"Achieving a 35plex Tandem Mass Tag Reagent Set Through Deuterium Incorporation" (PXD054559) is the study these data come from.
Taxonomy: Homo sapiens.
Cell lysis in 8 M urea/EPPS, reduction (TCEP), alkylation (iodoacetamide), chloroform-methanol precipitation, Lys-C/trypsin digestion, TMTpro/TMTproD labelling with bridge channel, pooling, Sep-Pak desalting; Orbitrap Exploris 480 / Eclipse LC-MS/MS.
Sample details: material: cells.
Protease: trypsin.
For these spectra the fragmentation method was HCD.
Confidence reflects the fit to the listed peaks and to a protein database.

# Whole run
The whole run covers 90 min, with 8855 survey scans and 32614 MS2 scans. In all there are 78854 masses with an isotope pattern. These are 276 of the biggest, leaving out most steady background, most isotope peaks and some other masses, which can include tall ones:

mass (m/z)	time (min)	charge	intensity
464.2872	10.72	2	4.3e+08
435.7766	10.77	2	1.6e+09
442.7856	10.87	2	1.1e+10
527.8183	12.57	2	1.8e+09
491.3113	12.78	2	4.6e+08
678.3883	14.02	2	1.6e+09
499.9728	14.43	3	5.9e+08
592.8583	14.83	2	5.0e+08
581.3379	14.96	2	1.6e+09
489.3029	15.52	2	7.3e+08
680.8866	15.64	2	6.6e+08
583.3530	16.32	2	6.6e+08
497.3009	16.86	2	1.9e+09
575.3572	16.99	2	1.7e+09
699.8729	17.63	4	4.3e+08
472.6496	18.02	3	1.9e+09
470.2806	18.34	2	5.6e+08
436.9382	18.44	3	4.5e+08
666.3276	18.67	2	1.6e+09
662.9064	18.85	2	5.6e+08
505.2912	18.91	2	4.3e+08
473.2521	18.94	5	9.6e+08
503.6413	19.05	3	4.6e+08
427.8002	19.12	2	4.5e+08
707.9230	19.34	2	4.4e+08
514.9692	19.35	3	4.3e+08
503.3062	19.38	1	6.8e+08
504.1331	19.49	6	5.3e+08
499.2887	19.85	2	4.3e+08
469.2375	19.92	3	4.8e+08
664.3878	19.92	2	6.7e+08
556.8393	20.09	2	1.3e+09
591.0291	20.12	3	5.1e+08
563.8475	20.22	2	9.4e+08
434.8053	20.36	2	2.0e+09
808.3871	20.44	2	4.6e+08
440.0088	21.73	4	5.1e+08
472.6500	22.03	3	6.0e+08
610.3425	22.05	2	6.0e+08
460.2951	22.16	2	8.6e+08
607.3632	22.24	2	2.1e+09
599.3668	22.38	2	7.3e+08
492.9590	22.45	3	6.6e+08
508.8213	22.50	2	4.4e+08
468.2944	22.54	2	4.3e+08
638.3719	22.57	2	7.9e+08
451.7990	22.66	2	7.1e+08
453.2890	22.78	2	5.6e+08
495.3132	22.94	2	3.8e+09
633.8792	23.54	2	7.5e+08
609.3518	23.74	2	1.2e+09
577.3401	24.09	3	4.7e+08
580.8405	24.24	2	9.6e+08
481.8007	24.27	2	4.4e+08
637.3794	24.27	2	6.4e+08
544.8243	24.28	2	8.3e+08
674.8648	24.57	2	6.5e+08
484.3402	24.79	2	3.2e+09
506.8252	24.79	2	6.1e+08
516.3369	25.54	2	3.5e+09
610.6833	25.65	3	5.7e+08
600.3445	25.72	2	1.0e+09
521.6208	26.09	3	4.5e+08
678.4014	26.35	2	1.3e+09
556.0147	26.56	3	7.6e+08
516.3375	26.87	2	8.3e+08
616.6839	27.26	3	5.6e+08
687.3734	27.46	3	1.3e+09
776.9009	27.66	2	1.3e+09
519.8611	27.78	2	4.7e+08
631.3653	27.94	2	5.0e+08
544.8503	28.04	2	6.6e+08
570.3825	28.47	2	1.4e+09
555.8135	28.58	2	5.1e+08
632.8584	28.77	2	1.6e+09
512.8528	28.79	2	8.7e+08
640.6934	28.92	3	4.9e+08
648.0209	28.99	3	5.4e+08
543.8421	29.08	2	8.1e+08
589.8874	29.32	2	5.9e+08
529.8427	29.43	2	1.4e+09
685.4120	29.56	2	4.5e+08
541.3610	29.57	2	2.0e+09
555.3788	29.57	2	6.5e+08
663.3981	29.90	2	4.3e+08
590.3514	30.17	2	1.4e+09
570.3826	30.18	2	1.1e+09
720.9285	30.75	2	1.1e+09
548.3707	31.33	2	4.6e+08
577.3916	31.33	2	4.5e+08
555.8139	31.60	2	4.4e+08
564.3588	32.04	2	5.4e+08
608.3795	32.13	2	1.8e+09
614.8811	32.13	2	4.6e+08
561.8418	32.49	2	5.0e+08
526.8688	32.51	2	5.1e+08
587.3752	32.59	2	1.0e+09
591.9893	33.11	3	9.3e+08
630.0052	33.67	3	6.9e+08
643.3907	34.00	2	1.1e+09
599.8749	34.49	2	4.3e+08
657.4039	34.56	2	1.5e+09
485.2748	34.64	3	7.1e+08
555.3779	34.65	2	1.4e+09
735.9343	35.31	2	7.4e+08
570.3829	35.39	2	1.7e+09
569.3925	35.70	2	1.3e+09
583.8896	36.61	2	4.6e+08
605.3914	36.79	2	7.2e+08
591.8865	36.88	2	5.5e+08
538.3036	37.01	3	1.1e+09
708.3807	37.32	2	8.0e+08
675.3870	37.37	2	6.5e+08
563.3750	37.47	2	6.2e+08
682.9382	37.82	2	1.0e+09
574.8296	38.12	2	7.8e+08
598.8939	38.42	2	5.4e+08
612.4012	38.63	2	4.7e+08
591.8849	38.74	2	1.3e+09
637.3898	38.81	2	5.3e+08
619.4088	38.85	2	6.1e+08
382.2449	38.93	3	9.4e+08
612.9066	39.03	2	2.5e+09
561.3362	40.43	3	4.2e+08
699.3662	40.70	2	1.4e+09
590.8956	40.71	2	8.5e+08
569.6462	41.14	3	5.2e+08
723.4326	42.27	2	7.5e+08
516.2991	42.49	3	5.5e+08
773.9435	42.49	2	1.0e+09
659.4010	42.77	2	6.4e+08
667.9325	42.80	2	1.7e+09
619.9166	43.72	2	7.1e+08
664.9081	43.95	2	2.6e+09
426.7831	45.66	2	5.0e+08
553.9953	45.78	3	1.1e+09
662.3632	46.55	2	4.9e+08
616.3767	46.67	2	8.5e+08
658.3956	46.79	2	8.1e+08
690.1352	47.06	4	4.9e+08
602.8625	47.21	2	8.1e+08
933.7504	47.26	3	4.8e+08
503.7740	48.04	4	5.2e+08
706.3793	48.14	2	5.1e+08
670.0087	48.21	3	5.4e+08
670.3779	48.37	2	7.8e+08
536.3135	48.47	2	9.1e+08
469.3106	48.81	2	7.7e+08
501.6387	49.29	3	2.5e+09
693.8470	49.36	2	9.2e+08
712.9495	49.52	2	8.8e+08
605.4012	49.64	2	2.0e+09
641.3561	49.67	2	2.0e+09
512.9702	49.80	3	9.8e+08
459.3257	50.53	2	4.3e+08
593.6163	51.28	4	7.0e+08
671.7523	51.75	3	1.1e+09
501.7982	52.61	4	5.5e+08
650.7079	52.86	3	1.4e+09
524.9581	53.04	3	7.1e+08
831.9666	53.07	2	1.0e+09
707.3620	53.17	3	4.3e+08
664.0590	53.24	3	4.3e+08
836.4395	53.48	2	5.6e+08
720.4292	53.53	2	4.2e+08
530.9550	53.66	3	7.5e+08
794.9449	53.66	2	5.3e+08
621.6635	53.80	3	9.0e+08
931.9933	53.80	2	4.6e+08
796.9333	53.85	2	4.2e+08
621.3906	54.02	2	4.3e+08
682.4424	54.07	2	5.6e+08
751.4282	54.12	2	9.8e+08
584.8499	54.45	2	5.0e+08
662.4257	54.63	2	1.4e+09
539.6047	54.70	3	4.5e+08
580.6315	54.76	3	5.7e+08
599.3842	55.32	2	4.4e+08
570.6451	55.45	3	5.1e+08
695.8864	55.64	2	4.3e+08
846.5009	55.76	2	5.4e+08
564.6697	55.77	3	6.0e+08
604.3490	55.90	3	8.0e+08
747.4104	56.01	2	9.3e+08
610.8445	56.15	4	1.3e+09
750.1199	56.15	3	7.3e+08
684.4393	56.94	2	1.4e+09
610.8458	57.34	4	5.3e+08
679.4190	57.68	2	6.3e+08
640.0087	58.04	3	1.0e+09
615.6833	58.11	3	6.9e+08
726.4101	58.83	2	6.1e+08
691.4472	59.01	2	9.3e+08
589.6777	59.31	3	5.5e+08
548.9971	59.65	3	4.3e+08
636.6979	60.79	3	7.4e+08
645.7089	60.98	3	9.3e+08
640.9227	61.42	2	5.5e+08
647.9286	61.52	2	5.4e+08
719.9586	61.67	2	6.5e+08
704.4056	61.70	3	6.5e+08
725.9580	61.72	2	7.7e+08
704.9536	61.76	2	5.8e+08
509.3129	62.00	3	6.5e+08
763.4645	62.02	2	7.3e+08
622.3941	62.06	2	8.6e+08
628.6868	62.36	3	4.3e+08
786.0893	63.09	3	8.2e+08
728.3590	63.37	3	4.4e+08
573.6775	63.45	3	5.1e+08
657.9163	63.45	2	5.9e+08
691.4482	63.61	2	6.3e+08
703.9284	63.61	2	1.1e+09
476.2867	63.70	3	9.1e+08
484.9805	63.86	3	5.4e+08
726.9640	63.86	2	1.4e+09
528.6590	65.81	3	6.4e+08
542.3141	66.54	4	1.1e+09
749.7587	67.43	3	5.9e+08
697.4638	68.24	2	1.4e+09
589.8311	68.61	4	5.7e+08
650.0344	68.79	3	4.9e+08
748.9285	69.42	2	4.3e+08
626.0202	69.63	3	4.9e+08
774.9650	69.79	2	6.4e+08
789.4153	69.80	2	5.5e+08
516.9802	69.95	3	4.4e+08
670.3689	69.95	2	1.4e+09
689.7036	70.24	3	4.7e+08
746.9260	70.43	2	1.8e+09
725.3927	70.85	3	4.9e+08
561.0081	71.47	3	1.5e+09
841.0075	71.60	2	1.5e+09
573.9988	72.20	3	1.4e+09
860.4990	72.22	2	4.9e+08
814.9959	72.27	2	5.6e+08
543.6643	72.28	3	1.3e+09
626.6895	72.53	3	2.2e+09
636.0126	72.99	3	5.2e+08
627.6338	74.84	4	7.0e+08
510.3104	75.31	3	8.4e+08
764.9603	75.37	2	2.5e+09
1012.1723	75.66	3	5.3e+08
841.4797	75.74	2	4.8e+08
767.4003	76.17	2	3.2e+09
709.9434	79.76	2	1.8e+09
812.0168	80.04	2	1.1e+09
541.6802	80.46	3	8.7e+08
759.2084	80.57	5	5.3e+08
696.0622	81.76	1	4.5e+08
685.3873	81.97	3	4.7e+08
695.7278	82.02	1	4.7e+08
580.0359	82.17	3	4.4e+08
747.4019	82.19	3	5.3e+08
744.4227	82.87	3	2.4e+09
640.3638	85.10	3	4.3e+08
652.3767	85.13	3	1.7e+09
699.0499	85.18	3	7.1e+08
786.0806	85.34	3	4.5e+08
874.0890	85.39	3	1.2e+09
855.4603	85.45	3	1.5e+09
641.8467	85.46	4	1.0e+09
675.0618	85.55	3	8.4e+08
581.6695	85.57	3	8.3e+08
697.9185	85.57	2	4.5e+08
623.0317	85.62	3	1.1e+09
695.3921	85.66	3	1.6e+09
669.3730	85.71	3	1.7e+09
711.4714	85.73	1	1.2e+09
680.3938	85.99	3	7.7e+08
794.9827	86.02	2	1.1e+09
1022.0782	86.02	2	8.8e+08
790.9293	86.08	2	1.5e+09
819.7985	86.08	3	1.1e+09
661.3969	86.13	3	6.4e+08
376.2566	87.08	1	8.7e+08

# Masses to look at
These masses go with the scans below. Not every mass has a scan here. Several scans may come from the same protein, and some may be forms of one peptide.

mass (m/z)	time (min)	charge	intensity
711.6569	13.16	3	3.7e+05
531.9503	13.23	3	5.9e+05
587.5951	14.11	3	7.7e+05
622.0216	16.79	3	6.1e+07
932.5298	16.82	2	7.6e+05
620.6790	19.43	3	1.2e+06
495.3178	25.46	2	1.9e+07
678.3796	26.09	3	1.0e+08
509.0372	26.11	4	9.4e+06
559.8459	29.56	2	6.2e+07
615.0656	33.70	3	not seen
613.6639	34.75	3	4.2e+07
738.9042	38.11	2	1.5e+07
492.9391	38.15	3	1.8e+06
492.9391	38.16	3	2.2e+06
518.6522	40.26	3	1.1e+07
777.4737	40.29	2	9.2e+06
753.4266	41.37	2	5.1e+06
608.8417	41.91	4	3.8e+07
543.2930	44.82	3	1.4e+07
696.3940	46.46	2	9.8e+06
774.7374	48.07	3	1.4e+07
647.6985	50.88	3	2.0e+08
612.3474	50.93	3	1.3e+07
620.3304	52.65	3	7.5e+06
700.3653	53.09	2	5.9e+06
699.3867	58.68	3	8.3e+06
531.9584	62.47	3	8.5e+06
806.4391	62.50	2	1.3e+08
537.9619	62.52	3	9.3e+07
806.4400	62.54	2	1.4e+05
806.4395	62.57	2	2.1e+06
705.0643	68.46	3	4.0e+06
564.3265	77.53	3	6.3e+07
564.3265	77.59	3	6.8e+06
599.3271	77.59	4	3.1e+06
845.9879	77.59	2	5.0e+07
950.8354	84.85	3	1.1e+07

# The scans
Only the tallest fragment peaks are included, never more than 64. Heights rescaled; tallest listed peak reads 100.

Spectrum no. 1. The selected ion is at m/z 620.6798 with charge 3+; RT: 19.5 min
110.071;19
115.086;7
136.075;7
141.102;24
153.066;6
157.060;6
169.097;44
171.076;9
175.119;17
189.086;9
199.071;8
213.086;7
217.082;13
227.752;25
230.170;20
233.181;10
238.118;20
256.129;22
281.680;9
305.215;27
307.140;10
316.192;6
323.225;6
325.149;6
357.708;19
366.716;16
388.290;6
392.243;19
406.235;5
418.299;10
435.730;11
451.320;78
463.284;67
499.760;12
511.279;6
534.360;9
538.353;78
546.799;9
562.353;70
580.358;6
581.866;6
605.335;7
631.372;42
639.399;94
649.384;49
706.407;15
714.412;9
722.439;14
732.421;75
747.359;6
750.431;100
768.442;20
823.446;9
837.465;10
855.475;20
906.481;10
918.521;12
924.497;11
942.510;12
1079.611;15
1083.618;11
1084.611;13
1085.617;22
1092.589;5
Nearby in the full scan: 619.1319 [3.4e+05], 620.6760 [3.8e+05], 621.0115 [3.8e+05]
Call: [TMTpro]-SAVSTPASSETSK[TMTpro]
Match confidence: 99%
Runners-up: none
From: E3 SUMO-protein ligase RanBP2 (RANBP2, P49792)
Explained peaks: y1+ (451.320), y2+ (538.353), y3+ (639.399), y4+ (768.442), y5+ (855.475), y6+ (942.510), b1+ (392.243), b2+ (463.284), b3+ (562.353), b4+ (649.384), b5+ (750.431), b7+ (918.521), b9+ (1092.589), y5-H2O+ (837.465), y6-H2O+ (924.497), y8-H2O++ (546.799), b4-H2O+ (631.372), b5-H2O+ (732.421), a3+ (534.360), a5+ (722.439), int(PA-CO) (141.102), int(PA) (169.097), int(ST-H2O) (171.076), int(ST) (189.086), int(SE-H2O) (199.071), int(SE) (217.082), int(PAS-H2O) (238.118), int(PAS) (256.129), cleaved tag (305.215)

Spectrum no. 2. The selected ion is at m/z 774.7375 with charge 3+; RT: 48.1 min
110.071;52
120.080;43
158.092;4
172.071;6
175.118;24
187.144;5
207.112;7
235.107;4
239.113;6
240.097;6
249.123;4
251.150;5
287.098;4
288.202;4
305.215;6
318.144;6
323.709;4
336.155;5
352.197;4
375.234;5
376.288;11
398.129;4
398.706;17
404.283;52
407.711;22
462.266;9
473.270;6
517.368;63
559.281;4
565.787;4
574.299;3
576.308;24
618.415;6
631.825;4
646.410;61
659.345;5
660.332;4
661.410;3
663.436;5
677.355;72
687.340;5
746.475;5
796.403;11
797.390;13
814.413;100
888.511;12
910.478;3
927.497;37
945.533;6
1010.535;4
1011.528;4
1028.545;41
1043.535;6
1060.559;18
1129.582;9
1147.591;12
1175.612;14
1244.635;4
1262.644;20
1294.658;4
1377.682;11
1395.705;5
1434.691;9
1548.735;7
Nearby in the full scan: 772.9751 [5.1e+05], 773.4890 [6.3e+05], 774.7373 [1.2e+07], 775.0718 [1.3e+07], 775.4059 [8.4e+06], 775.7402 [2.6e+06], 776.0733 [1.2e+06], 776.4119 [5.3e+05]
Call: [TMTpro]-VIEQNGDSFTIHTNSSLR
Match confidence: 99%
Runners-up: none
From: Retinoid-binding protein 7 (RBP7, Q96R05)
Explained peaks: y1+ (175.118), y2+ (288.202), y3+ (375.234), y4+ (462.266), y5+ (576.308), y6+ (677.355), y7+ (814.413), y7++ (407.711), y8+ (927.497), y9+ (1028.545), y10+ (1175.612), y11+ (1262.644), y11++ (631.825), y12+ (1377.682), y13+ (1434.691), y14+ (1548.735), b1+ (404.283), b2+ (517.368), b3+ (646.410), b5+ (888.511), b6+ (945.533), b7+ (1060.559), b8+ (1147.591), b9+ (1294.658), b10+ (1395.705), y1-NH3+ (158.092), y5-NH3+ (559.281), y6-H2O+ (659.345), y6-NH3+ (660.332), y7-H2O+ (796.403), y7-NH3+ (797.390), y7-H2O++ (398.706), y8-NH3+ (910.478), y9-H2O+ (1010.535), y9-NH3+ (1011.528), y11-H2O+ (1244.635), b7-NH3+ (1043.535), b8-H2O+ (1129.582), a1+ (376.288), a3+ (618.415), int(NG) (172.071), int(SF-CO) (207.112), int(SF) (235.107), int(HT) (239.113), int(FT) (249.123), int(IH) (251.150), int(NGD) (287.098), int(SFT-H2O) (318.144), int(SFT) (336.155), int(TIH) (352.197), imm H (110.071), imm F (120.080), cleaved tag (305.215)

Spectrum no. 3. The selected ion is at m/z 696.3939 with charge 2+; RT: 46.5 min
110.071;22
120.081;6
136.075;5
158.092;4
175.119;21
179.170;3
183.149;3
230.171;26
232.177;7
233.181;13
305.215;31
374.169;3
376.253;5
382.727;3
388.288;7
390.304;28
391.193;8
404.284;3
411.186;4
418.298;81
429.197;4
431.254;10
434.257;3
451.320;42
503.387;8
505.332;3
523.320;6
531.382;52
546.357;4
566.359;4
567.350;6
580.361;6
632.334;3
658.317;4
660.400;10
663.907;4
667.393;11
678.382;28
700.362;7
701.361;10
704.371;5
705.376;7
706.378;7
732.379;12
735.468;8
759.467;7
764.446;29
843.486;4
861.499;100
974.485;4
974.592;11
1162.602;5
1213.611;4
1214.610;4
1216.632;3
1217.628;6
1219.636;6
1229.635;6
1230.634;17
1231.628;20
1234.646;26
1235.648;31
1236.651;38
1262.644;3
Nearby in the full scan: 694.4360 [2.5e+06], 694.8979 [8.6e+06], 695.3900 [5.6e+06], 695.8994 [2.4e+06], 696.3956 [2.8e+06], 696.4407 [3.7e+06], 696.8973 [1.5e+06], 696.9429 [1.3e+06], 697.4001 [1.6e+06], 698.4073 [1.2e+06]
Call: [TMTpro]-LQNVLESER
Match confidence: 99%
Runners-up: none
From: Sodium channel and clathrin linker 1 (SCLT1, Q96NL6)
Explained peaks: y1+ (175.119), y3+ (391.193), y8+ (974.485), b1+ (418.298), b2+ (546.357), b3+ (660.400), b4+ (759.467), y1-NH3+ (158.092), y3-NH3+ (374.169), a1+ (390.304), cleaved tag (305.215)

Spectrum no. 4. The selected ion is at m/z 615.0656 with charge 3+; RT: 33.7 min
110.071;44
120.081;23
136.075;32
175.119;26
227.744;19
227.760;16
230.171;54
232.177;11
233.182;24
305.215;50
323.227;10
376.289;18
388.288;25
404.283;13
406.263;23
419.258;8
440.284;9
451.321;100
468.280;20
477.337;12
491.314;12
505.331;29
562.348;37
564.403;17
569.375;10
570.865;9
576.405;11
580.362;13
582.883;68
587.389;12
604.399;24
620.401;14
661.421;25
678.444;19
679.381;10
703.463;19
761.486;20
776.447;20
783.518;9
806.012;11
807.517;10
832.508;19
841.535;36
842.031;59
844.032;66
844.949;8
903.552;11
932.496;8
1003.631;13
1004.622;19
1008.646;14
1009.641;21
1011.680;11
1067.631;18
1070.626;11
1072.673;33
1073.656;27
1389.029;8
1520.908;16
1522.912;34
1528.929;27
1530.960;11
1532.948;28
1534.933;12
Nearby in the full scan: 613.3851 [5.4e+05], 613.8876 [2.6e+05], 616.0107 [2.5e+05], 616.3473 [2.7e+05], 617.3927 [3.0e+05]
Call: [TMTpro]-TVVVEAGK[TMTpro]K[TMTpro]
Match confidence: 99%
Runners-up: none
From: TOX high mobility group box family member 4 (TOX4, O94842)
Explained peaks: y1+ (451.321), y4+ (1011.680), y5++ (570.865), y6++ (620.401), b1+ (406.263), b2+ (505.331), b3+ (604.399), b4+ (703.463), b5+ (832.508), b6+ (903.552), y5-NH3++ (562.348), y7-NH3++ (661.421), a2+ (477.337), a3+ (576.405), cleaved tag (305.215)

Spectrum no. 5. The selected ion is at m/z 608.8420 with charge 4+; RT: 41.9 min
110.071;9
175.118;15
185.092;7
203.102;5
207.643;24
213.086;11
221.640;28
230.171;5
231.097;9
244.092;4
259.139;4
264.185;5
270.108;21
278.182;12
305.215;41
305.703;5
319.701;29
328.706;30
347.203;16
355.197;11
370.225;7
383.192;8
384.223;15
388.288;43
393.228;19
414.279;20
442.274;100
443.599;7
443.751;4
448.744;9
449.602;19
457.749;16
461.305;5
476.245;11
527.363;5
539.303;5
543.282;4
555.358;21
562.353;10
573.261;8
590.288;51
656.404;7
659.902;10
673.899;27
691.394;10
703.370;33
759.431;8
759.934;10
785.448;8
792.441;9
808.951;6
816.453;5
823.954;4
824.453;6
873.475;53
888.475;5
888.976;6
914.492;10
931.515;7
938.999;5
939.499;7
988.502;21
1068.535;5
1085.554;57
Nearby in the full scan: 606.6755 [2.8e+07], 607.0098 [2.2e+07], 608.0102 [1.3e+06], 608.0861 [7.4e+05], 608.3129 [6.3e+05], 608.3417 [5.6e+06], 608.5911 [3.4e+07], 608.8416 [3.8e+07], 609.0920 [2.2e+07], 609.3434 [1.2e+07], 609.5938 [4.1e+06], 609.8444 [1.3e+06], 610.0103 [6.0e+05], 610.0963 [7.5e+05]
Call: [TMTpro]-HLTEEK[TMTpro]PDGLINEATR picked at isotope +1
Match confidence: 99%
Runners-up: none
From: Zinc-regulated GTPase metalloprotein activator 1E (ZNG1E, Q5RIA9) (or a close relative)
Explained peaks: y1+ (175.118), y3+ (347.203), y4+ (476.245), y5+ (590.288), y6+ (703.370), y7+ (816.453), y8+ (873.475), y9+ (988.502), y10+ (1085.554), y10++ (543.282), y11++ (759.431), y12++ (823.954), y13++ (888.475), y14++ (938.999), b1+ (442.274), b1++ (221.640), b2+ (555.358), b2++ (278.182), b3+ (656.404), b3++ (328.706), b4+ (785.448), b4++ (393.228), b5+ (914.492), b5++ (457.749), b6++ (673.899), b6+++ (449.602), b9+++ (539.303), y2-NH3+ (259.139), y5-NH3+ (573.261), y10-NH3+ (1068.535), b3-H2O++ (319.701), b4-H2O++ (384.223), b5-H2O++ (448.744), a1+ (414.279), a2+ (527.363), int(PD-CO) (185.092), int(TE-CO) (203.102), int(PD) (213.086), int(TE) (231.097), int(NE) (244.092), int(PDG) (270.108), int(PDGL) (383.192), int(EK[TMTpro]) (562.353), int(EEK[TMTpro]) (691.394), int(TEEK[TMTpro]) (792.441), imm H (110.071), cleaved tag (305.215), y11++ isotope (759.934), y12++ isotope (824.453), y13++ isotope (888.976), y14++ isotope (939.499)

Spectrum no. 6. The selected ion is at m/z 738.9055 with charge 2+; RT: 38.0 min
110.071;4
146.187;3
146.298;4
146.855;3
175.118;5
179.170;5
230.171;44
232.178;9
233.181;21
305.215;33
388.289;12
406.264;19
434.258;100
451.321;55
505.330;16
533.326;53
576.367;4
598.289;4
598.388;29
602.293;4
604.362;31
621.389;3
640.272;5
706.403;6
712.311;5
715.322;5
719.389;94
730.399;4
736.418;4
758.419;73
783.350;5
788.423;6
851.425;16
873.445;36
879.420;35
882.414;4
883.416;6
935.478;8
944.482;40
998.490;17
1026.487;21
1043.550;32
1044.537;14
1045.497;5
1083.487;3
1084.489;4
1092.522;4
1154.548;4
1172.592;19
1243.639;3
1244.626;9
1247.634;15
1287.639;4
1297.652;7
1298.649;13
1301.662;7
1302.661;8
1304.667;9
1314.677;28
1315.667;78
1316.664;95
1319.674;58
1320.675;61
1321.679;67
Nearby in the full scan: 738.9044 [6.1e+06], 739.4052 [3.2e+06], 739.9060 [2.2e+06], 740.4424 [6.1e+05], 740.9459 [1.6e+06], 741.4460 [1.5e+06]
Call: [TMTpro]-EVADC[Carbamidomethyl]FK[TMTpro]
Match confidence: 99%
Runners-up: none
From: E3 SUMO-protein ligase RanBP2 (RANBP2, P49792)
Explained peaks: y1+ (451.321), y2+ (598.388), y3+ (758.419), y4+ (873.445), y5+ (944.482), y6+ (1043.550), b1+ (434.258), b2+ (533.326), b3+ (604.362), b4+ (719.389), b5+ (879.420), b6+ (1026.487), a1+ (406.264), a2+ (505.330), a3+ (576.367), a5+ (851.425), a6+ (998.490), cleaved tag (305.215)

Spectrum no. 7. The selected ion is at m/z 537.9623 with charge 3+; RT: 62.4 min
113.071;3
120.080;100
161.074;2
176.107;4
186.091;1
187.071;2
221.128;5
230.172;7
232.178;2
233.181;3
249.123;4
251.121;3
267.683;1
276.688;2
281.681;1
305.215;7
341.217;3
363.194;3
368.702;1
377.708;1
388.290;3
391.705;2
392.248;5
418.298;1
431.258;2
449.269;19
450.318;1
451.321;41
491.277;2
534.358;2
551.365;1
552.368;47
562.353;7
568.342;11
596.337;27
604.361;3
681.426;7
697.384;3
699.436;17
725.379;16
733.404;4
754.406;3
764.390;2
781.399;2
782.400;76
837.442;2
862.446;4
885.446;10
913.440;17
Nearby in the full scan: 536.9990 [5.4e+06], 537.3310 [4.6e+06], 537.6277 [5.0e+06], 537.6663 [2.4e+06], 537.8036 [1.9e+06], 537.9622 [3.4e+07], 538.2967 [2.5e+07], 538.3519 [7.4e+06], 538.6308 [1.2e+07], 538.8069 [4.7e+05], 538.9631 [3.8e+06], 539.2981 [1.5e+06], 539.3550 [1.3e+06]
Call: [TMTpro]-SGFEGMFTK[TMTpro]
Match confidence: 99%
Runners-up: none
From: E3 SUMO-protein ligase RanBP2 (RANBP2, P49792)
Explained peaks: y1+ (451.321), y2+ (552.368), y2++ (276.688), y3+ (699.436), b1+ (392.248), b2+ (449.269), b3+ (596.337), b4+ (725.379), b5+ (782.400), b6+ (913.440), y2-H2O+ (534.358), y2-H2O++ (267.683), y3-H2O+ (681.426), y3-H2O++ (341.217), b2-H2O+ (431.258), b5-H2O+ (764.390), a3+ (568.342), a4+ (697.384), a5+ (754.406), a6+ (885.446), int(EG) (187.071), int(FT-CO) (221.128), int(FT) (249.123), imm F (120.080), cleaved tag (305.215)

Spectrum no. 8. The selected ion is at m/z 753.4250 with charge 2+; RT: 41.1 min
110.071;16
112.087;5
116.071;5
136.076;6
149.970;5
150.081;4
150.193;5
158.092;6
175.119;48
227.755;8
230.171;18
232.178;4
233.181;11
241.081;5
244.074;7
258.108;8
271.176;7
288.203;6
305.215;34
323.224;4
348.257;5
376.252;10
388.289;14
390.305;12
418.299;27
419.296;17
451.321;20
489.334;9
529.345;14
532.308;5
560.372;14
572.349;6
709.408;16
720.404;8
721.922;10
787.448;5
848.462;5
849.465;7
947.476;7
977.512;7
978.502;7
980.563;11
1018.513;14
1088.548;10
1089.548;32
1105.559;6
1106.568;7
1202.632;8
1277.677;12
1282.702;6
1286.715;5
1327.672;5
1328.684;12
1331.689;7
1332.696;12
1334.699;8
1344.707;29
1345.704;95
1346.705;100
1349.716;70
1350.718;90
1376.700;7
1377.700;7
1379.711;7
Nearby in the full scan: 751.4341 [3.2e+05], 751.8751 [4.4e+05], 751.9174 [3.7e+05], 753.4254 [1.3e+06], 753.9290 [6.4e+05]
Call: [TMTpro]-IAAC[Carbamidomethyl]QEQILR
Match confidence: 99%
Runners-up: none
From: Programmed cell death protein 2-like (PDCD2L, Q9BRP1)
Explained peaks: y1+ (175.119), y2+ (288.203), y4+ (529.345), y9+ (1088.548), b1+ (418.299), b2+ (489.334), b3+ (560.372), b4+ (720.404), b5+ (848.462), b6+ (977.512), b7+ (1105.559), y1-NH3+ (158.092), y2-NH3+ (271.176), a1+ (390.305), imm R-NH3 (112.087), cleaved tag (305.215), b7+ isotope (1106.568)

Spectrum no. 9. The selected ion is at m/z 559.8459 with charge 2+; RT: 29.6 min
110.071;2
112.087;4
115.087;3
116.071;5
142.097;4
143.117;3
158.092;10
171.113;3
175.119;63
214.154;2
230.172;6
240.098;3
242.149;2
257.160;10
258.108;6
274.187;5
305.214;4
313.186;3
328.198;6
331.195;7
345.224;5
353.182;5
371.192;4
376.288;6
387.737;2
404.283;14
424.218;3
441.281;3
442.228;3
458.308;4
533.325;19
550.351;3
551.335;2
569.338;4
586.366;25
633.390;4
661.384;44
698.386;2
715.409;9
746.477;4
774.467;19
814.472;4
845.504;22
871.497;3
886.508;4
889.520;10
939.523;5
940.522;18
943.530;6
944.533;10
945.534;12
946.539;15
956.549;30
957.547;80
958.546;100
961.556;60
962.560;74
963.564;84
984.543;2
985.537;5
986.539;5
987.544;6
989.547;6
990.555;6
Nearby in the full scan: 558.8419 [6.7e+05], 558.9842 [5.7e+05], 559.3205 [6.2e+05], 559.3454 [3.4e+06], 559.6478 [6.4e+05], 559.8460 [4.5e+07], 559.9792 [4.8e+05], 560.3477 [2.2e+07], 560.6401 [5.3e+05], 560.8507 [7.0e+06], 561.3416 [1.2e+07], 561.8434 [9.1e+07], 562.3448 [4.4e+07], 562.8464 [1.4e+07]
Call: [TMTpro]-VEQLAVR
Match confidence: 99%
Runners-up: none
From: E3 SUMO-protein ligase RanBP2 (RANBP2, P49792)
Explained peaks: y1+ (175.119), y2+ (274.187), y3+ (345.224), y4+ (458.308), y5+ (586.366), y6+ (715.409), b1+ (404.283), b2+ (533.325), b3+ (661.384), b4+ (774.467), b5+ (845.504), y1-NH3+ (158.092), y2-NH3+ (257.160), y3-NH3+ (328.198), y4-NH3+ (441.281), y5-NH3+ (569.338), y6-NH3+ (698.386), a1+ (376.288), a3+ (633.390), a4+ (746.477), parent-NH3++ (551.335), int(QLA) (313.186), int(EQL-H2O) (353.182), int(EQL) (371.192), int(EQLA) (442.228), imm R-NH3 (112.087), cleaved tag (305.214)

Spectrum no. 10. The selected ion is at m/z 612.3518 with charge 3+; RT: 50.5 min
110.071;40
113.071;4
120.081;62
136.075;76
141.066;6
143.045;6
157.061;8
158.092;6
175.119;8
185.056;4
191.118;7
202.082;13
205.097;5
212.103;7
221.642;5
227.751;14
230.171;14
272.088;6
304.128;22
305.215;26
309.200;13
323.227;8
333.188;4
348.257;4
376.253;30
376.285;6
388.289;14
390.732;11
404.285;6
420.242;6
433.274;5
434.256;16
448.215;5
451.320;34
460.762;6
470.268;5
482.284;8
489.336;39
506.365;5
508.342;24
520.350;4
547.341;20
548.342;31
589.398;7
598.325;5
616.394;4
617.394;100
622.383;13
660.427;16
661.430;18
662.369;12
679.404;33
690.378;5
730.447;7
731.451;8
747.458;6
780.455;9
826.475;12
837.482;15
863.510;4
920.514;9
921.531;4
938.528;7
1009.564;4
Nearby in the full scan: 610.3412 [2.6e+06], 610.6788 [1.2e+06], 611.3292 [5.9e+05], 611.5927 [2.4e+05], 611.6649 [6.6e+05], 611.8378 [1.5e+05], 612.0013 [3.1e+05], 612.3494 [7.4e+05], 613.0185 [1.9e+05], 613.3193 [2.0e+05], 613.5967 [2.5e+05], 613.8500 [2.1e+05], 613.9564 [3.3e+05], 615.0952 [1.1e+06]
Call: [TMTpro]-ALQYGTAFGNGK[TMTpro]
Match confidence: 90%
Runners-up: none
From: Phospholipid-transporting ATPase IA (ATP8A1, Q9Y2Q0)
Explained peaks: y1+ (451.320), y2+ (508.342), y3+ (622.383), y4+ (679.404), y5+ (826.475), b1+ (376.253), b2+ (489.336), b3+ (617.394), b4+ (780.455), b5+ (837.482), b6+ (938.528), b7+ (1009.564), b6-H2O+ (920.514), a1+ (348.257), a3+ (589.398), int(FG) (205.097), imm F (120.081), imm Y (136.075), cleaved tag (305.215)

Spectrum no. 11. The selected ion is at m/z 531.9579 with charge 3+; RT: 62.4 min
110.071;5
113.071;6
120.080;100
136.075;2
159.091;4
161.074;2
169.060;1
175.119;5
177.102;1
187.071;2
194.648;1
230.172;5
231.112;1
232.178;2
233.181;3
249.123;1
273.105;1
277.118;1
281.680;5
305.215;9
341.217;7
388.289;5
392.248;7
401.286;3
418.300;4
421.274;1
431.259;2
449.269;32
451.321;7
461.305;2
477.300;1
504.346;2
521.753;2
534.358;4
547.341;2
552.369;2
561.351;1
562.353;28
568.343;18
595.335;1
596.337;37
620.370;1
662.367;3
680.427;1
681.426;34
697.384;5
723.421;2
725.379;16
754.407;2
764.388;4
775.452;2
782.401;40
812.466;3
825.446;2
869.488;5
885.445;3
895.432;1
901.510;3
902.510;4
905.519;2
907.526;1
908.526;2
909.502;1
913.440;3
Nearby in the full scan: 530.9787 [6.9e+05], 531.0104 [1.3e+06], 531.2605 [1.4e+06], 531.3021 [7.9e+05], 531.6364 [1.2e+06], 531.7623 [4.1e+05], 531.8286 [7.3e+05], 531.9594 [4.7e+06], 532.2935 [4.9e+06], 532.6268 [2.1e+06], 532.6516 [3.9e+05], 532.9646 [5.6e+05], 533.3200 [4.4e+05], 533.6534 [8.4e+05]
Against scan 7, the neutral mass is about 18.01 Da lighter. The peaks in common include scan 7's b1+, b2+, b3+, b4+, b5+, b6+ and y1+. Shifted by that mass: that scan's y2+ to 534.358, y3+ to 681.426.
Call: [TMTpro]-SGFEGMFT[Dehydrated]K[TMTpro]
Match confidence: 55%
Runners-up: none
From: E3 SUMO-protein ligase RanBP2 (RANBP2, P49792), if the peptide is right
Explained peaks: y1+ (451.321), y2+ (534.358), y3+ (681.426), y3++ (341.217), y4+ (812.466), y5+ (869.488), b1+ (392.248), b2+ (449.269), b3+ (596.337), b4+ (725.379), b5+ (782.401), b6+ (913.440), b2-H2O+ (431.259), b5-H2O+ (764.388), b6-H2O+ (895.432), a2+ (421.274), a3+ (568.343), a4+ (697.384), a5+ (754.407), a6+ (885.445), int(EG-H2O) (169.060), int(EG) (187.071), int(FT[Dehydrated]) (231.112), int(FE-CO) (249.123), int(FE) (277.118), imm F (120.080), cleaved tag (305.215)

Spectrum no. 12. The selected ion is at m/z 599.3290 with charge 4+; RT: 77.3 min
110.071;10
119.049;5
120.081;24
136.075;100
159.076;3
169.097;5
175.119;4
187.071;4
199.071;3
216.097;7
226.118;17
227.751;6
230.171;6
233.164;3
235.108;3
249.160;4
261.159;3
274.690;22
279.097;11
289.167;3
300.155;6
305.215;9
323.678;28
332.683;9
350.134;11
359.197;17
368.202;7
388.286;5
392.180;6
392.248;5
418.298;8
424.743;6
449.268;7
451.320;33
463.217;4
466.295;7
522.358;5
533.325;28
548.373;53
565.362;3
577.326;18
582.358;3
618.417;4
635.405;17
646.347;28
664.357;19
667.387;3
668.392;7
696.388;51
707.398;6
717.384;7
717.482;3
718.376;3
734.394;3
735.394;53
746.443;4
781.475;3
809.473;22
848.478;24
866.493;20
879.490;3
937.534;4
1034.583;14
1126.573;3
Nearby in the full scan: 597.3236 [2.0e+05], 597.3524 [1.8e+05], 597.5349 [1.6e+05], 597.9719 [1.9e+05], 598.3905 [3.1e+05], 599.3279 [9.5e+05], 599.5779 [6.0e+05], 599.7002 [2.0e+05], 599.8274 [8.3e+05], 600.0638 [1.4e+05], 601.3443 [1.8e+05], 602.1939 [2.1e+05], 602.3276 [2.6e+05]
Call: [TMTpro]-SGQSALYDALFSSQSPK[TMTpro]
Match confidence: 90%
Runners-up: none
From: E3 SUMO-protein ligase RanBP2 (RANBP2, P49792) (or a close relative)
Explained peaks: y1+ (451.320), y2+ (548.373), y2++ (274.690), y3+ (635.405), y6+ (937.534), b1+ (392.248), b2+ (449.268), b3+ (577.326), b4+ (664.357), b5+ (735.394), b6+ (848.478), b8+ (1126.573), y4-NH3+ (746.443), b4-H2O+ (646.347), b5-H2O+ (717.384), b5-NH3+ (718.376), a5+ (707.398), int(SA) (159.076), int(DA) (187.071), int(QS) (216.097), int(LF-CO) (233.164), int(FS) (235.108), int(LF) (261.159), int(YD) (279.097), int(DAL) (300.155), int(YDA) (350.134), int(LYD) (392.180), int(ALYD) (463.217), imm F (120.081), imm Y (136.075), cleaved tag (305.215)

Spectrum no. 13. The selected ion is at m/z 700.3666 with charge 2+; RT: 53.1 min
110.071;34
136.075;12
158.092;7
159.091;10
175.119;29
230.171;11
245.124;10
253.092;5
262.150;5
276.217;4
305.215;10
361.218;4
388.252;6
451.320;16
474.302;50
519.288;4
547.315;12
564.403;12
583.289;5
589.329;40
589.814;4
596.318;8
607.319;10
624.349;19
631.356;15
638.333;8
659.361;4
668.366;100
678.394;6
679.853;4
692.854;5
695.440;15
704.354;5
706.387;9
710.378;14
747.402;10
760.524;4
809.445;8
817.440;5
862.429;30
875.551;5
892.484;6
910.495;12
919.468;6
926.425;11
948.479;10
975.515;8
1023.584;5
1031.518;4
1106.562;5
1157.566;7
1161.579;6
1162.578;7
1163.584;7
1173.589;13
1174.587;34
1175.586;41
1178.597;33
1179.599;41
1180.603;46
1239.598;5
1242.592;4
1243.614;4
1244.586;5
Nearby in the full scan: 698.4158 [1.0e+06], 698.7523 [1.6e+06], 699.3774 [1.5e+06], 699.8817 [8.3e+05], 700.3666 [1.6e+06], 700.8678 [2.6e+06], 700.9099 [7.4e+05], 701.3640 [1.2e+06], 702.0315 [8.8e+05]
Call: [TMTpro]-M[Oxidation]MLDDIVSR
Match confidence: 95%
Runners-up: none
From: Far upstream element-binding protein 2 (KHSRP, Q92945)
Explained peaks: y1+ (175.119), y2+ (262.150), y3+ (361.218), y4+ (474.302), y5+ (589.329), y6+ (704.354), y7+ (817.440), y8+ (948.479), b2+ (583.289), b5+ (926.425), y1-NH3+ (158.092), y2-NH3+ (245.124), b2-CH4SO+ (519.288), b4-CH4SO+ (747.402), b5-CH4SO+ (862.429), b6-CH4SO+ (975.515), parent-CH4SO++ (668.366), cleaved tag (305.215)

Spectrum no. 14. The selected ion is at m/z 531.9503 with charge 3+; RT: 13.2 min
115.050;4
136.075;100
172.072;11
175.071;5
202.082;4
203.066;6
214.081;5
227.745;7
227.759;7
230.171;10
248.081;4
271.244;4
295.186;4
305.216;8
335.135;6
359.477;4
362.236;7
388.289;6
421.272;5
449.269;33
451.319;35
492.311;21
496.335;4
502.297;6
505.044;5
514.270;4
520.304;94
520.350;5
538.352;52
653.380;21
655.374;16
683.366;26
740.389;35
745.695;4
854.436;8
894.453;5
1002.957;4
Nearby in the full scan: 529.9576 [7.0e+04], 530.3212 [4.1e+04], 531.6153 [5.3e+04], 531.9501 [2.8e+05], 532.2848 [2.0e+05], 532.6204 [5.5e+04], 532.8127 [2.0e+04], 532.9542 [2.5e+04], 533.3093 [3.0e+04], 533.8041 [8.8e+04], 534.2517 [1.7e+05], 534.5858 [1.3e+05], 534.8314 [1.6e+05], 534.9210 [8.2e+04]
Call: [TMTpro]-GSAYGNSDSK[TMTpro]
Match confidence: 99%
Runners-up: none
From: 1-acyl-sn-glycerol-3-phosphate acyltransferase delta (AGPAT4, Q9NRZ5)
Explained peaks: y1+ (451.319), y2+ (538.352), y3+ (653.380), b1+ (362.236), b2+ (449.269), b3+ (520.304), b4+ (683.366), b5+ (740.389), b6+ (854.436), y6-NH3+ (894.453), b3-H2O+ (502.297), a2+ (421.272), a3+ (492.311), a4+ (655.374), int(GN) (172.072), int(SD-CO) (175.071), int(NS) (202.082), int(SD) (203.066), int(YGN) (335.135), imm Y (136.075), cleaved tag (305.216)

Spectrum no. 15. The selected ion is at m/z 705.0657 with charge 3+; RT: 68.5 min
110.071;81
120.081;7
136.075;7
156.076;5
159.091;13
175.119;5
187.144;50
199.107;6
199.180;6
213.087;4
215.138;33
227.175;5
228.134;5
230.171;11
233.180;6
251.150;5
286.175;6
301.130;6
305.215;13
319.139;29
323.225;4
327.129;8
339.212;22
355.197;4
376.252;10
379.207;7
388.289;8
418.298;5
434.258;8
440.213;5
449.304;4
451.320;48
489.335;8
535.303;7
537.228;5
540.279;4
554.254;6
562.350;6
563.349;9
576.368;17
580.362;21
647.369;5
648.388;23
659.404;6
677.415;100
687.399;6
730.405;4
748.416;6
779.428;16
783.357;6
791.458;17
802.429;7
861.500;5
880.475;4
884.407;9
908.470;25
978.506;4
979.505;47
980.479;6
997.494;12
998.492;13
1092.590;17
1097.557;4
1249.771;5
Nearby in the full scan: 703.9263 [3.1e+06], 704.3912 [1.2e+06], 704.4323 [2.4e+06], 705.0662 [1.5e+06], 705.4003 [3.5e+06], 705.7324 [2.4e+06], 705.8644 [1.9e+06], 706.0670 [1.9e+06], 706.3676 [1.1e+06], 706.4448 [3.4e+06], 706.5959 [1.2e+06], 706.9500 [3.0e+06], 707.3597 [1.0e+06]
Call: TLASAGGPDNLVLLNPEK[TMTpro]
Match confidence: 90%
Runners-up: none
From: Alpha-adducin (ADD1, P35611)
Explained peaks: y1+ (451.320), y2+ (580.362), y3+ (677.415), y3++ (339.212), y4+ (791.458), b2+ (215.138), b3+ (286.175), b10+ (884.407), b11+ (997.494), y2-H2O+ (562.350), y3-H2O+ (659.404), b4-H2O+ (355.197), b7-H2O+ (540.279), a2+ (187.144), int(PDN) (327.129), int(PDNL) (440.213), cleaved tag (305.215), b11+ isotope (998.492)

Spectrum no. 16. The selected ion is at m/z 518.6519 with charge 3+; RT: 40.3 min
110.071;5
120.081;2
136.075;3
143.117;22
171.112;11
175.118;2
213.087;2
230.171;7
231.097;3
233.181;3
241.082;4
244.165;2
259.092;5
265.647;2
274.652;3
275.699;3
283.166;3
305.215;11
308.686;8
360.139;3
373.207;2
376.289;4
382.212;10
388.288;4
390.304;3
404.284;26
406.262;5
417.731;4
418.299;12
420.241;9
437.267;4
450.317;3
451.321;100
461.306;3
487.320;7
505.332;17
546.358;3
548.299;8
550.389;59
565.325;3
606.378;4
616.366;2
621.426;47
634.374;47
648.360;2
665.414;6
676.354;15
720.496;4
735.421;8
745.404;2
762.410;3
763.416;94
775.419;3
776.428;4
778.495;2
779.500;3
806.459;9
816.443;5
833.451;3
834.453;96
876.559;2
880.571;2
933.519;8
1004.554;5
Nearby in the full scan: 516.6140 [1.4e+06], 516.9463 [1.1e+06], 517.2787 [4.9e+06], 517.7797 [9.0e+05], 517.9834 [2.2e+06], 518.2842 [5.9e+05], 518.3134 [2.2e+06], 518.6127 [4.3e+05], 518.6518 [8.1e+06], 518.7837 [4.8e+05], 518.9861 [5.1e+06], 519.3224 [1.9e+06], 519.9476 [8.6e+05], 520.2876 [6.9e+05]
Call: [TMTpro]-VTEEAVAVK[TMTpro]
Match confidence: 99%
Runners-up: none
From: Serine/threonine-protein kinase Chk1 (CHEK1, O14757)
Explained peaks: y1+ (451.321), y2+ (550.389), y2++ (275.699), y3+ (621.426), y4+ (720.496), b1+ (404.284), b2+ (505.332), b3+ (634.374), b4+ (763.416), b5+ (834.453), b6+ (933.519), b7+ (1004.554), b2-H2O+ (487.320), b3-H2O+ (616.366), b4-H2O+ (745.404), b5-H2O+ (816.443), a1+ (376.289), a3+ (606.378), a4+ (735.421), a5+ (806.459), int(AV-CO) (143.117), int(AV) (171.112), int(TE-H2O) (213.087), int(TE) (231.097), int(EE-H2O) (241.082), int(EE) (259.092), int(TEE) (360.139), cleaved tag (305.215)

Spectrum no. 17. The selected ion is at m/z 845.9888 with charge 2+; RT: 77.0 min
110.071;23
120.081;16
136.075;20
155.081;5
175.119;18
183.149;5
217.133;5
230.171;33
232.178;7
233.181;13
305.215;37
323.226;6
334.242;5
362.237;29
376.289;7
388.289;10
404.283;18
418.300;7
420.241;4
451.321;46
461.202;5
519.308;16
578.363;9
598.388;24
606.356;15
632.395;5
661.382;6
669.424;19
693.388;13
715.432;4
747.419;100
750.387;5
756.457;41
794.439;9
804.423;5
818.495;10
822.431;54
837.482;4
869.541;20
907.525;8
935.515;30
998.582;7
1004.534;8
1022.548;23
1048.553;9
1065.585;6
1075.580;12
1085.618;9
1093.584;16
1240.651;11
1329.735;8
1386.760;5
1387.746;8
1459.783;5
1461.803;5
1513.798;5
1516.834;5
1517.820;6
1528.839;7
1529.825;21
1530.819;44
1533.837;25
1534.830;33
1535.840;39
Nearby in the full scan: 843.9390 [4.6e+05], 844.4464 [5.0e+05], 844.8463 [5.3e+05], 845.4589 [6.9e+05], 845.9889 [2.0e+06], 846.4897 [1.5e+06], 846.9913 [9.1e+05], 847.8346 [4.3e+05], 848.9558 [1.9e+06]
Call: [TMTpro]-GPFSEISAFK[TMTpro]
Match confidence: 99%
Runners-up: none
From: Host cell factor 1 (HCFC1, P51610)
Explained peaks: y1+ (451.321), y2+ (598.388), y3+ (669.424), y4+ (756.457), y5+ (869.541), y6+ (998.582), y7+ (1085.618), y9+ (1329.735), b1+ (362.237), b3+ (606.356), b4+ (693.388), b5+ (822.431), b6+ (935.515), b7+ (1022.548), b8+ (1093.584), b9+ (1240.651), b5-H2O+ (804.423), b7-H2O+ (1004.534), b8-H2O+ (1075.580), a1+ (334.242), a3+ (578.363), a5+ (794.439), a6+ (907.525), a8+ (1065.585), int(PFSE) (461.202), imm F (120.081), cleaved tag (305.215)

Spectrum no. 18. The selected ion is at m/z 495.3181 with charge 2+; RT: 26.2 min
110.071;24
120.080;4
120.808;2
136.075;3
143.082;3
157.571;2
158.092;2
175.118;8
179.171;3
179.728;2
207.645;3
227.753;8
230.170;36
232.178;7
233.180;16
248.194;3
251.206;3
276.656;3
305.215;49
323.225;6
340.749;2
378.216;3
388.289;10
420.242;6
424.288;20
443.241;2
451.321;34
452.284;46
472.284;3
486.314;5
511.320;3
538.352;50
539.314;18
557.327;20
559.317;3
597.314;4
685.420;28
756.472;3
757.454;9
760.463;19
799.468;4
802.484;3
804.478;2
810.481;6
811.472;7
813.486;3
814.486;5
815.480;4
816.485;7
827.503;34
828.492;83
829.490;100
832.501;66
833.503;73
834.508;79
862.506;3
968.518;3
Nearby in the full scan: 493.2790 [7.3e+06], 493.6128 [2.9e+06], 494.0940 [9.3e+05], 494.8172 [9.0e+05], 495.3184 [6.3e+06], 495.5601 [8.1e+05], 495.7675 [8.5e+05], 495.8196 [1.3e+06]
Call: no reliable match

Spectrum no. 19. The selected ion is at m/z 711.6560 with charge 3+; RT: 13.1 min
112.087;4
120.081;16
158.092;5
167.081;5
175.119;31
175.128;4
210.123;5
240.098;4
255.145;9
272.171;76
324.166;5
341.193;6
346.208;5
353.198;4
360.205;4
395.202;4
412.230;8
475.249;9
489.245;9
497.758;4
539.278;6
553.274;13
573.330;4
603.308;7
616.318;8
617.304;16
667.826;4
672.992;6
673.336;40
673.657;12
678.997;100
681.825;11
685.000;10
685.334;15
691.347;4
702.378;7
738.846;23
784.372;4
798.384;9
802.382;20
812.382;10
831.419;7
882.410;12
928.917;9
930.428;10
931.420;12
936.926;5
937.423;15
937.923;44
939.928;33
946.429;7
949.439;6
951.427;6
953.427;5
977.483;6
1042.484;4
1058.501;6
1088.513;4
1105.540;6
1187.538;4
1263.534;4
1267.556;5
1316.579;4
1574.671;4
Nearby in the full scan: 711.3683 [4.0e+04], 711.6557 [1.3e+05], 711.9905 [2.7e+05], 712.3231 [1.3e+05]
Call: none found

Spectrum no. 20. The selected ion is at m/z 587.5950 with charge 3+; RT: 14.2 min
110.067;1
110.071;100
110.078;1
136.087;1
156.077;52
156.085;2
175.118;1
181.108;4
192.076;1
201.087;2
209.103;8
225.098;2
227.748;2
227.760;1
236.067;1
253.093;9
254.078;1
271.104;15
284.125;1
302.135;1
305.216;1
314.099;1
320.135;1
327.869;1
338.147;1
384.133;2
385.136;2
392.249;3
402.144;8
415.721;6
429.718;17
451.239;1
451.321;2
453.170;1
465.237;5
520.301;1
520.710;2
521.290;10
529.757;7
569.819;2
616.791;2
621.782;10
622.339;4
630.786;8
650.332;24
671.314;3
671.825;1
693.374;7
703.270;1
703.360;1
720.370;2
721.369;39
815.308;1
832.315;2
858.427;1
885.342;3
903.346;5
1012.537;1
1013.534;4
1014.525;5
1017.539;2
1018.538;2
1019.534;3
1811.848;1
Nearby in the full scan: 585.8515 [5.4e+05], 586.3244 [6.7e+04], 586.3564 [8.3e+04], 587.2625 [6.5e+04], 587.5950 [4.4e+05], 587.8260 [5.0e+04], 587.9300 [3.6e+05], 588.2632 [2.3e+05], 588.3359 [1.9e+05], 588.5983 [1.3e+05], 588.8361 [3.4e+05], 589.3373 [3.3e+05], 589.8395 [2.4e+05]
Call: [TMTpro]-SEEAHAEDSVMDH
Match confidence: 99%
Runners-up: none
From: SERPINE1 mRNA-binding protein 1 (SERBP1, Q8NC51)
Explained peaks: y1+ (156.077), y2+ (271.104), y3+ (402.144), y6+ (703.270), y7+ (832.315), y8+ (903.346), y9++ (520.710), b1+ (392.249), b2+ (521.290), b3+ (650.332), b4+ (721.369), b5+ (858.427), b5++ (429.718), b6++ (465.237), b7++ (529.757), b9++ (630.786), y2-H2O+ (253.093), y3-H2O+ (384.133), y8-H2O+ (885.342), b4-H2O+ (703.360), b9-H2O++ (621.782), b10-H2O++ (671.314), a3+ (622.339), a4+ (693.374), int(AH-CO) (181.108), int(EA) (201.087), int(AH) (209.103), int(DSV-H2O) (284.125), int(DSV) (302.135), int(EAH-H2O) (320.135), int(EAH) (338.147), int(HAED) (453.170), imm H (110.071), cleaved tag (305.216)

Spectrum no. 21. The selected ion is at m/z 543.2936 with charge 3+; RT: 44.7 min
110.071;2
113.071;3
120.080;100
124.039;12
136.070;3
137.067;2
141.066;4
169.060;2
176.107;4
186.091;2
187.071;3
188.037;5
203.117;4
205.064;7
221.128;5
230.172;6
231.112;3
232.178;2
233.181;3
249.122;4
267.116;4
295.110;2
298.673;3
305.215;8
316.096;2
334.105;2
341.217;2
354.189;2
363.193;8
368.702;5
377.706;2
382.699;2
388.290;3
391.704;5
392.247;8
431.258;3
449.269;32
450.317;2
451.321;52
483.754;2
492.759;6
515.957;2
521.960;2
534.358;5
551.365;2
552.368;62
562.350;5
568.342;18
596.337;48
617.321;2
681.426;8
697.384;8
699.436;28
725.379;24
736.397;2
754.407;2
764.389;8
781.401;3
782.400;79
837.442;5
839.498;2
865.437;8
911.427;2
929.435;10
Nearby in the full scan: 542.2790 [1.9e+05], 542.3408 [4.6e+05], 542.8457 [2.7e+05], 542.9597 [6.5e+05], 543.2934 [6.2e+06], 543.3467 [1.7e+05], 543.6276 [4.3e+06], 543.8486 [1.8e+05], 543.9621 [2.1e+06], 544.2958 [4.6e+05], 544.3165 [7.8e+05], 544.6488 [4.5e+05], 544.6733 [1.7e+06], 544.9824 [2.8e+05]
Against scan 7, this peptide measures about 15.99 Da heavier. Shared peaks include that scan's b1+, b2+, b3+, b4+, b5+, y1+, y2+ and y3+. Moved by the same mass: that scan's b6+ to 929.435.
Call: [TMTpro]-SGFEGM[Oxidation]FTK[TMTpro]
Match confidence: 99%
Runners-up: none
From: E3 SUMO-protein ligase RanBP2 (RANBP2, P49792)
Explained peaks: y1+ (451.321), y2+ (552.368), y3+ (699.436), b1+ (392.247), b2+ (449.269), b3+ (596.337), b4+ (725.379), b5+ (782.400), b6+ (929.435), y2-H2O+ (534.358), y3-H2O+ (681.426), y3-H2O++ (341.217), y5-CH4SO+ (839.498), b2-H2O+ (431.258), b5-H2O+ (764.389), b6-CH4SO+ (865.437), b6-H2O+ (911.427), a3+ (568.342), a4+ (697.384), a5+ (754.407), parent-CH4SO+++ (521.960), int(EG-H2O) (169.060), int(EG) (187.071), int(GM[Oxidation]) (205.064), int(FT-CO) (221.128), int(FT-H2O) (231.112), int(FT) (249.122), int(M[Oxidation]F-CO) (267.116), int(M[Oxidation]F) (295.110), int(EGM[Oxidation]-H2O) (316.096), int(EGM[Oxidation]) (334.105), imm F (120.080), cleaved tag (305.215)

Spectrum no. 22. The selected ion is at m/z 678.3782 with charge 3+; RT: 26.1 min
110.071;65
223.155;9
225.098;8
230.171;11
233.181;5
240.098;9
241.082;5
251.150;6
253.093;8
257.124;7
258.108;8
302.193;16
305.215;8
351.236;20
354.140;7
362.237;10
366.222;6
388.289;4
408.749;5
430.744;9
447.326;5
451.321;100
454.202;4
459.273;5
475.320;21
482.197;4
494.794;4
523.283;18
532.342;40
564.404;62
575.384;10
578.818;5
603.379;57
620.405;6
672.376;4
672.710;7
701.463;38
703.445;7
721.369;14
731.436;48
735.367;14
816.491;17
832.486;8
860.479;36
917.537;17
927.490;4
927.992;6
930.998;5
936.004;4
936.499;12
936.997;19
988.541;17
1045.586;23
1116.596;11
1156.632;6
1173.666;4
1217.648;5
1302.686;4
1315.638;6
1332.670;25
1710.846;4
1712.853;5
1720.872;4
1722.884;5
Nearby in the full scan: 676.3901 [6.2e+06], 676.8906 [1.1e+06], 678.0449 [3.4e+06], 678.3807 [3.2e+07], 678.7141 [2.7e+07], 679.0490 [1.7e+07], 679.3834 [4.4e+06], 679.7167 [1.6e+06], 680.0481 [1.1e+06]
Call: [TMTpro]-GLGAQEQGATDHIK[TMTpro]
Match confidence: 99%
Runners-up: none
From: PIN2/TERF1-interacting telomerase inhibitor 1 (PINX1, Q96BK5)
Explained peaks: y1+ (451.321), y2+ (564.404), y3+ (701.463), y3++ (351.236), y4+ (816.491), y4++ (408.749), y5+ (917.537), y5++ (459.273), y6++ (494.794), y8+ (1173.666), y9+ (1302.686), b1+ (362.237), b2+ (475.320), b3+ (532.342), b4+ (603.379), b5+ (731.436), b6+ (860.479), b7+ (988.541), b9+ (1116.596), b10+ (1217.648), b11+ (1332.670), b12++ (735.367), y8-NH3+ (1156.632), y8-NH3++ (578.818), b11-NH3+ (1315.638), a2+ (447.326), a4+ (575.384), a5+ (703.445), a6+ (832.486), parent-H2O+++ (672.376), parent-NH3+++ (672.710), int(HI-CO) (223.155), int(DH-CO) (225.098), int(QE-H2O) (240.098), int(HI) (251.150), int(DH) (253.093), int(GAQ) (257.124), int(QE) (258.108), int(TDH) (354.140), imm H (110.071), cleaved tag (305.215)

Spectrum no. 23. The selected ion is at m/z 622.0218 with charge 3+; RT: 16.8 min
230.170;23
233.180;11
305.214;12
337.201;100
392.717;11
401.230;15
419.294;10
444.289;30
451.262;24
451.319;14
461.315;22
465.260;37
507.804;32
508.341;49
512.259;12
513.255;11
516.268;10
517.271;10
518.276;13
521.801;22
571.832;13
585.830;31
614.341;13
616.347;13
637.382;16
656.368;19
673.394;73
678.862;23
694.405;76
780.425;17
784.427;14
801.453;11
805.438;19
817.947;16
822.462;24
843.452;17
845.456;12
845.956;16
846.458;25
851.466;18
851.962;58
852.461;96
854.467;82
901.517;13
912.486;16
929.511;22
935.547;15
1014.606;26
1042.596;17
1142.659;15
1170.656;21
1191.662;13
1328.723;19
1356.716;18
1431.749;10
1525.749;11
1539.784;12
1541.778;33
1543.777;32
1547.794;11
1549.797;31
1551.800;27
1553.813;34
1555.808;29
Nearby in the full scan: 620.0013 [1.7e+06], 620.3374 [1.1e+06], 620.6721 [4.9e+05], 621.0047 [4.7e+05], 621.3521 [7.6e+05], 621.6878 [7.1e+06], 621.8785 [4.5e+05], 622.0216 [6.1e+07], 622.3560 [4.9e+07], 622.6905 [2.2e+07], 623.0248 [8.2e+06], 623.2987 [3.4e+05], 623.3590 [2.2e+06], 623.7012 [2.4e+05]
Call: [TMTpro]-RPDQQLQGEGK[TMTpro]
Match confidence: 99%
Runners-up: none
From: SERPINE1 mRNA-binding protein 1 (SERBP1, Q8NC51)
Explained peaks: y1+ (451.319), y2+ (508.341), y3+ (637.382), y4+ (694.405), y5+ (822.462), y6+ (935.547), y8+ (1191.662), b1+ (461.315), b3+ (673.394), b3++ (337.201), b4+ (801.453), b4++ (401.230), b5+ (929.511), b5++ (465.260), b6+ (1042.596), b6++ (521.801), b7+ (1170.656), b7++ (585.830), b8++ (614.341), b9+ (1356.716), b9++ (678.862), y5-NH3+ (805.438), b3-NH3+ (656.368), b4-NH3+ (784.427), b4-NH3++ (392.717), b5-NH3+ (912.486), a5+ (901.517), a6+ (1014.606), a7+ (1142.659), a9+ (1328.723), parent-NH3+++ (616.347), cleaved tag (305.214)

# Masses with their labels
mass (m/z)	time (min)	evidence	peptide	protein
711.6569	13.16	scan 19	unknown	-
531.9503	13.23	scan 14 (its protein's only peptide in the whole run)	[TMTpro]-GSAYGNSDSK[TMTpro]	AGPAT4 (rests on one peptide)
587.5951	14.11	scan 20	[TMTpro]-SEEAHAEDSVMDH	SERBP1
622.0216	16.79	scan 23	[TMTpro]-RPDQQLQGEGK[TMTpro]	SERBP1
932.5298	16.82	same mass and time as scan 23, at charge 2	[TMTpro]-RPDQQLQGEGK[TMTpro]	SERBP1
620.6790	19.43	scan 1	[TMTpro]-SAVSTPASSETSK[TMTpro]	RANBP2
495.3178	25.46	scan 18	unknown	-
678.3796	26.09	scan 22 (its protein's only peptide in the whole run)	[TMTpro]-GLGAQEQGATDHIK[TMTpro]	PINX1 (rests on one peptide)
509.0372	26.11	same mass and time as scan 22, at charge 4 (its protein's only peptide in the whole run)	[TMTpro]-GLGAQEQGATDHIK[TMTpro]	PINX1 (rests on one peptide)
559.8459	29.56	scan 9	[TMTpro]-VEQLAVR	RANBP2
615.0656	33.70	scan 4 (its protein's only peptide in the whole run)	[TMTpro]-TVVVEAGK[TMTpro]K[TMTpro]	TOX4 (rests on one peptide)
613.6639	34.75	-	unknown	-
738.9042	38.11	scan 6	[TMTpro]-EVADC[Carbamidomethyl]FK[TMTpro]	RANBP2
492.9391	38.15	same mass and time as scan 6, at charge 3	[TMTpro]-EVADC[Carbamidomethyl]FK[TMTpro]	RANBP2
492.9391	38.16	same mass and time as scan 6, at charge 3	[TMTpro]-EVADC[Carbamidomethyl]FK[TMTpro]	RANBP2
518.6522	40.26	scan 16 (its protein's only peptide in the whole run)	[TMTpro]-VTEEAVAVK[TMTpro]	CHEK1 (rests on one peptide)
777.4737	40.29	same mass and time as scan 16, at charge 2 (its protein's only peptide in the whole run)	[TMTpro]-VTEEAVAVK[TMTpro]	CHEK1 (rests on one peptide)
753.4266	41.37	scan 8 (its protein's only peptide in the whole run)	[TMTpro]-IAAC[Carbamidomethyl]QEQILR	PDCD2L (rests on one peptide)
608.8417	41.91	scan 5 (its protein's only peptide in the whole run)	[TMTpro]-HLTEEK[TMTpro]PDGLINEATR picked at isotope +1	ZNG1E (or a close relative) (rests on one peptide)
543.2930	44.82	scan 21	[TMTpro]-SGFEGM[Oxidation]FTK[TMTpro]	RANBP2
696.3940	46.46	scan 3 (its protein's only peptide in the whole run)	[TMTpro]-LQNVLESER	SCLT1 (rests on one peptide)
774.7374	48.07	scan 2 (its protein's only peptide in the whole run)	[TMTpro]-VIEQNGDSFTIHTNSSLR	RBP7 (rests on one peptide)
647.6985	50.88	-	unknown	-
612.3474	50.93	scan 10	[TMTpro]-ALQYGTAFGNGK[TMTpro]	ATP8A1
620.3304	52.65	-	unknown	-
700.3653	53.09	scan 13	[TMTpro]-M[Oxidation]MLDDIVSR	KHSRP
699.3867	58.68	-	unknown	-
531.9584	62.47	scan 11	[TMTpro]-SGFEGMFT[Dehydrated]K[TMTpro] (uncertain)	RANBP2, if the peptide is right
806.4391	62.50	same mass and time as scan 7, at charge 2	[TMTpro]-SGFEGMFTK[TMTpro]	RANBP2
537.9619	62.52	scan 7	[TMTpro]-SGFEGMFTK[TMTpro]	RANBP2
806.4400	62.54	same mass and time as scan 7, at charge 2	[TMTpro]-SGFEGMFTK[TMTpro]	RANBP2
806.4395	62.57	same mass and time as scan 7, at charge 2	[TMTpro]-SGFEGMFTK[TMTpro]	RANBP2
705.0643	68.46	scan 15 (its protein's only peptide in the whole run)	TLASAGGPDNLVLLNPEK[TMTpro]	ADD1 (rests on one peptide)
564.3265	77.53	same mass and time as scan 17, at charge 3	[TMTpro]-GPFSEISAFK[TMTpro]	HCFC1
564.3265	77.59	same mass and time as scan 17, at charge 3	[TMTpro]-GPFSEISAFK[TMTpro]	HCFC1
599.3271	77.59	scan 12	[TMTpro]-SGQSALYDALFSSQSPK[TMTpro]	RANBP2 (or a close relative)
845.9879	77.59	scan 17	[TMTpro]-GPFSEISAFK[TMTpro]	HCFC1
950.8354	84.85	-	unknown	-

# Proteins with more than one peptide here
- Scans 1, 6, 7, 9, 12 and 21: 5 peptides of E3 SUMO-protein ligase RanBP2 (RANBP2, P49792). These scans cover residues 380-396, 1597-1605, 1640-1652, 3017-3023 and 3028-3034 of its 3224 residues. 1 of the peptides could also come from a close relative. Scan 11 may belong here too.
- Scans 20 and 23: 2 peptides of SERPINE1 mRNA-binding protein 1 (SERBP1, Q8NC51). These scans cover residues 112-122 and 330-342 of its 408 residues.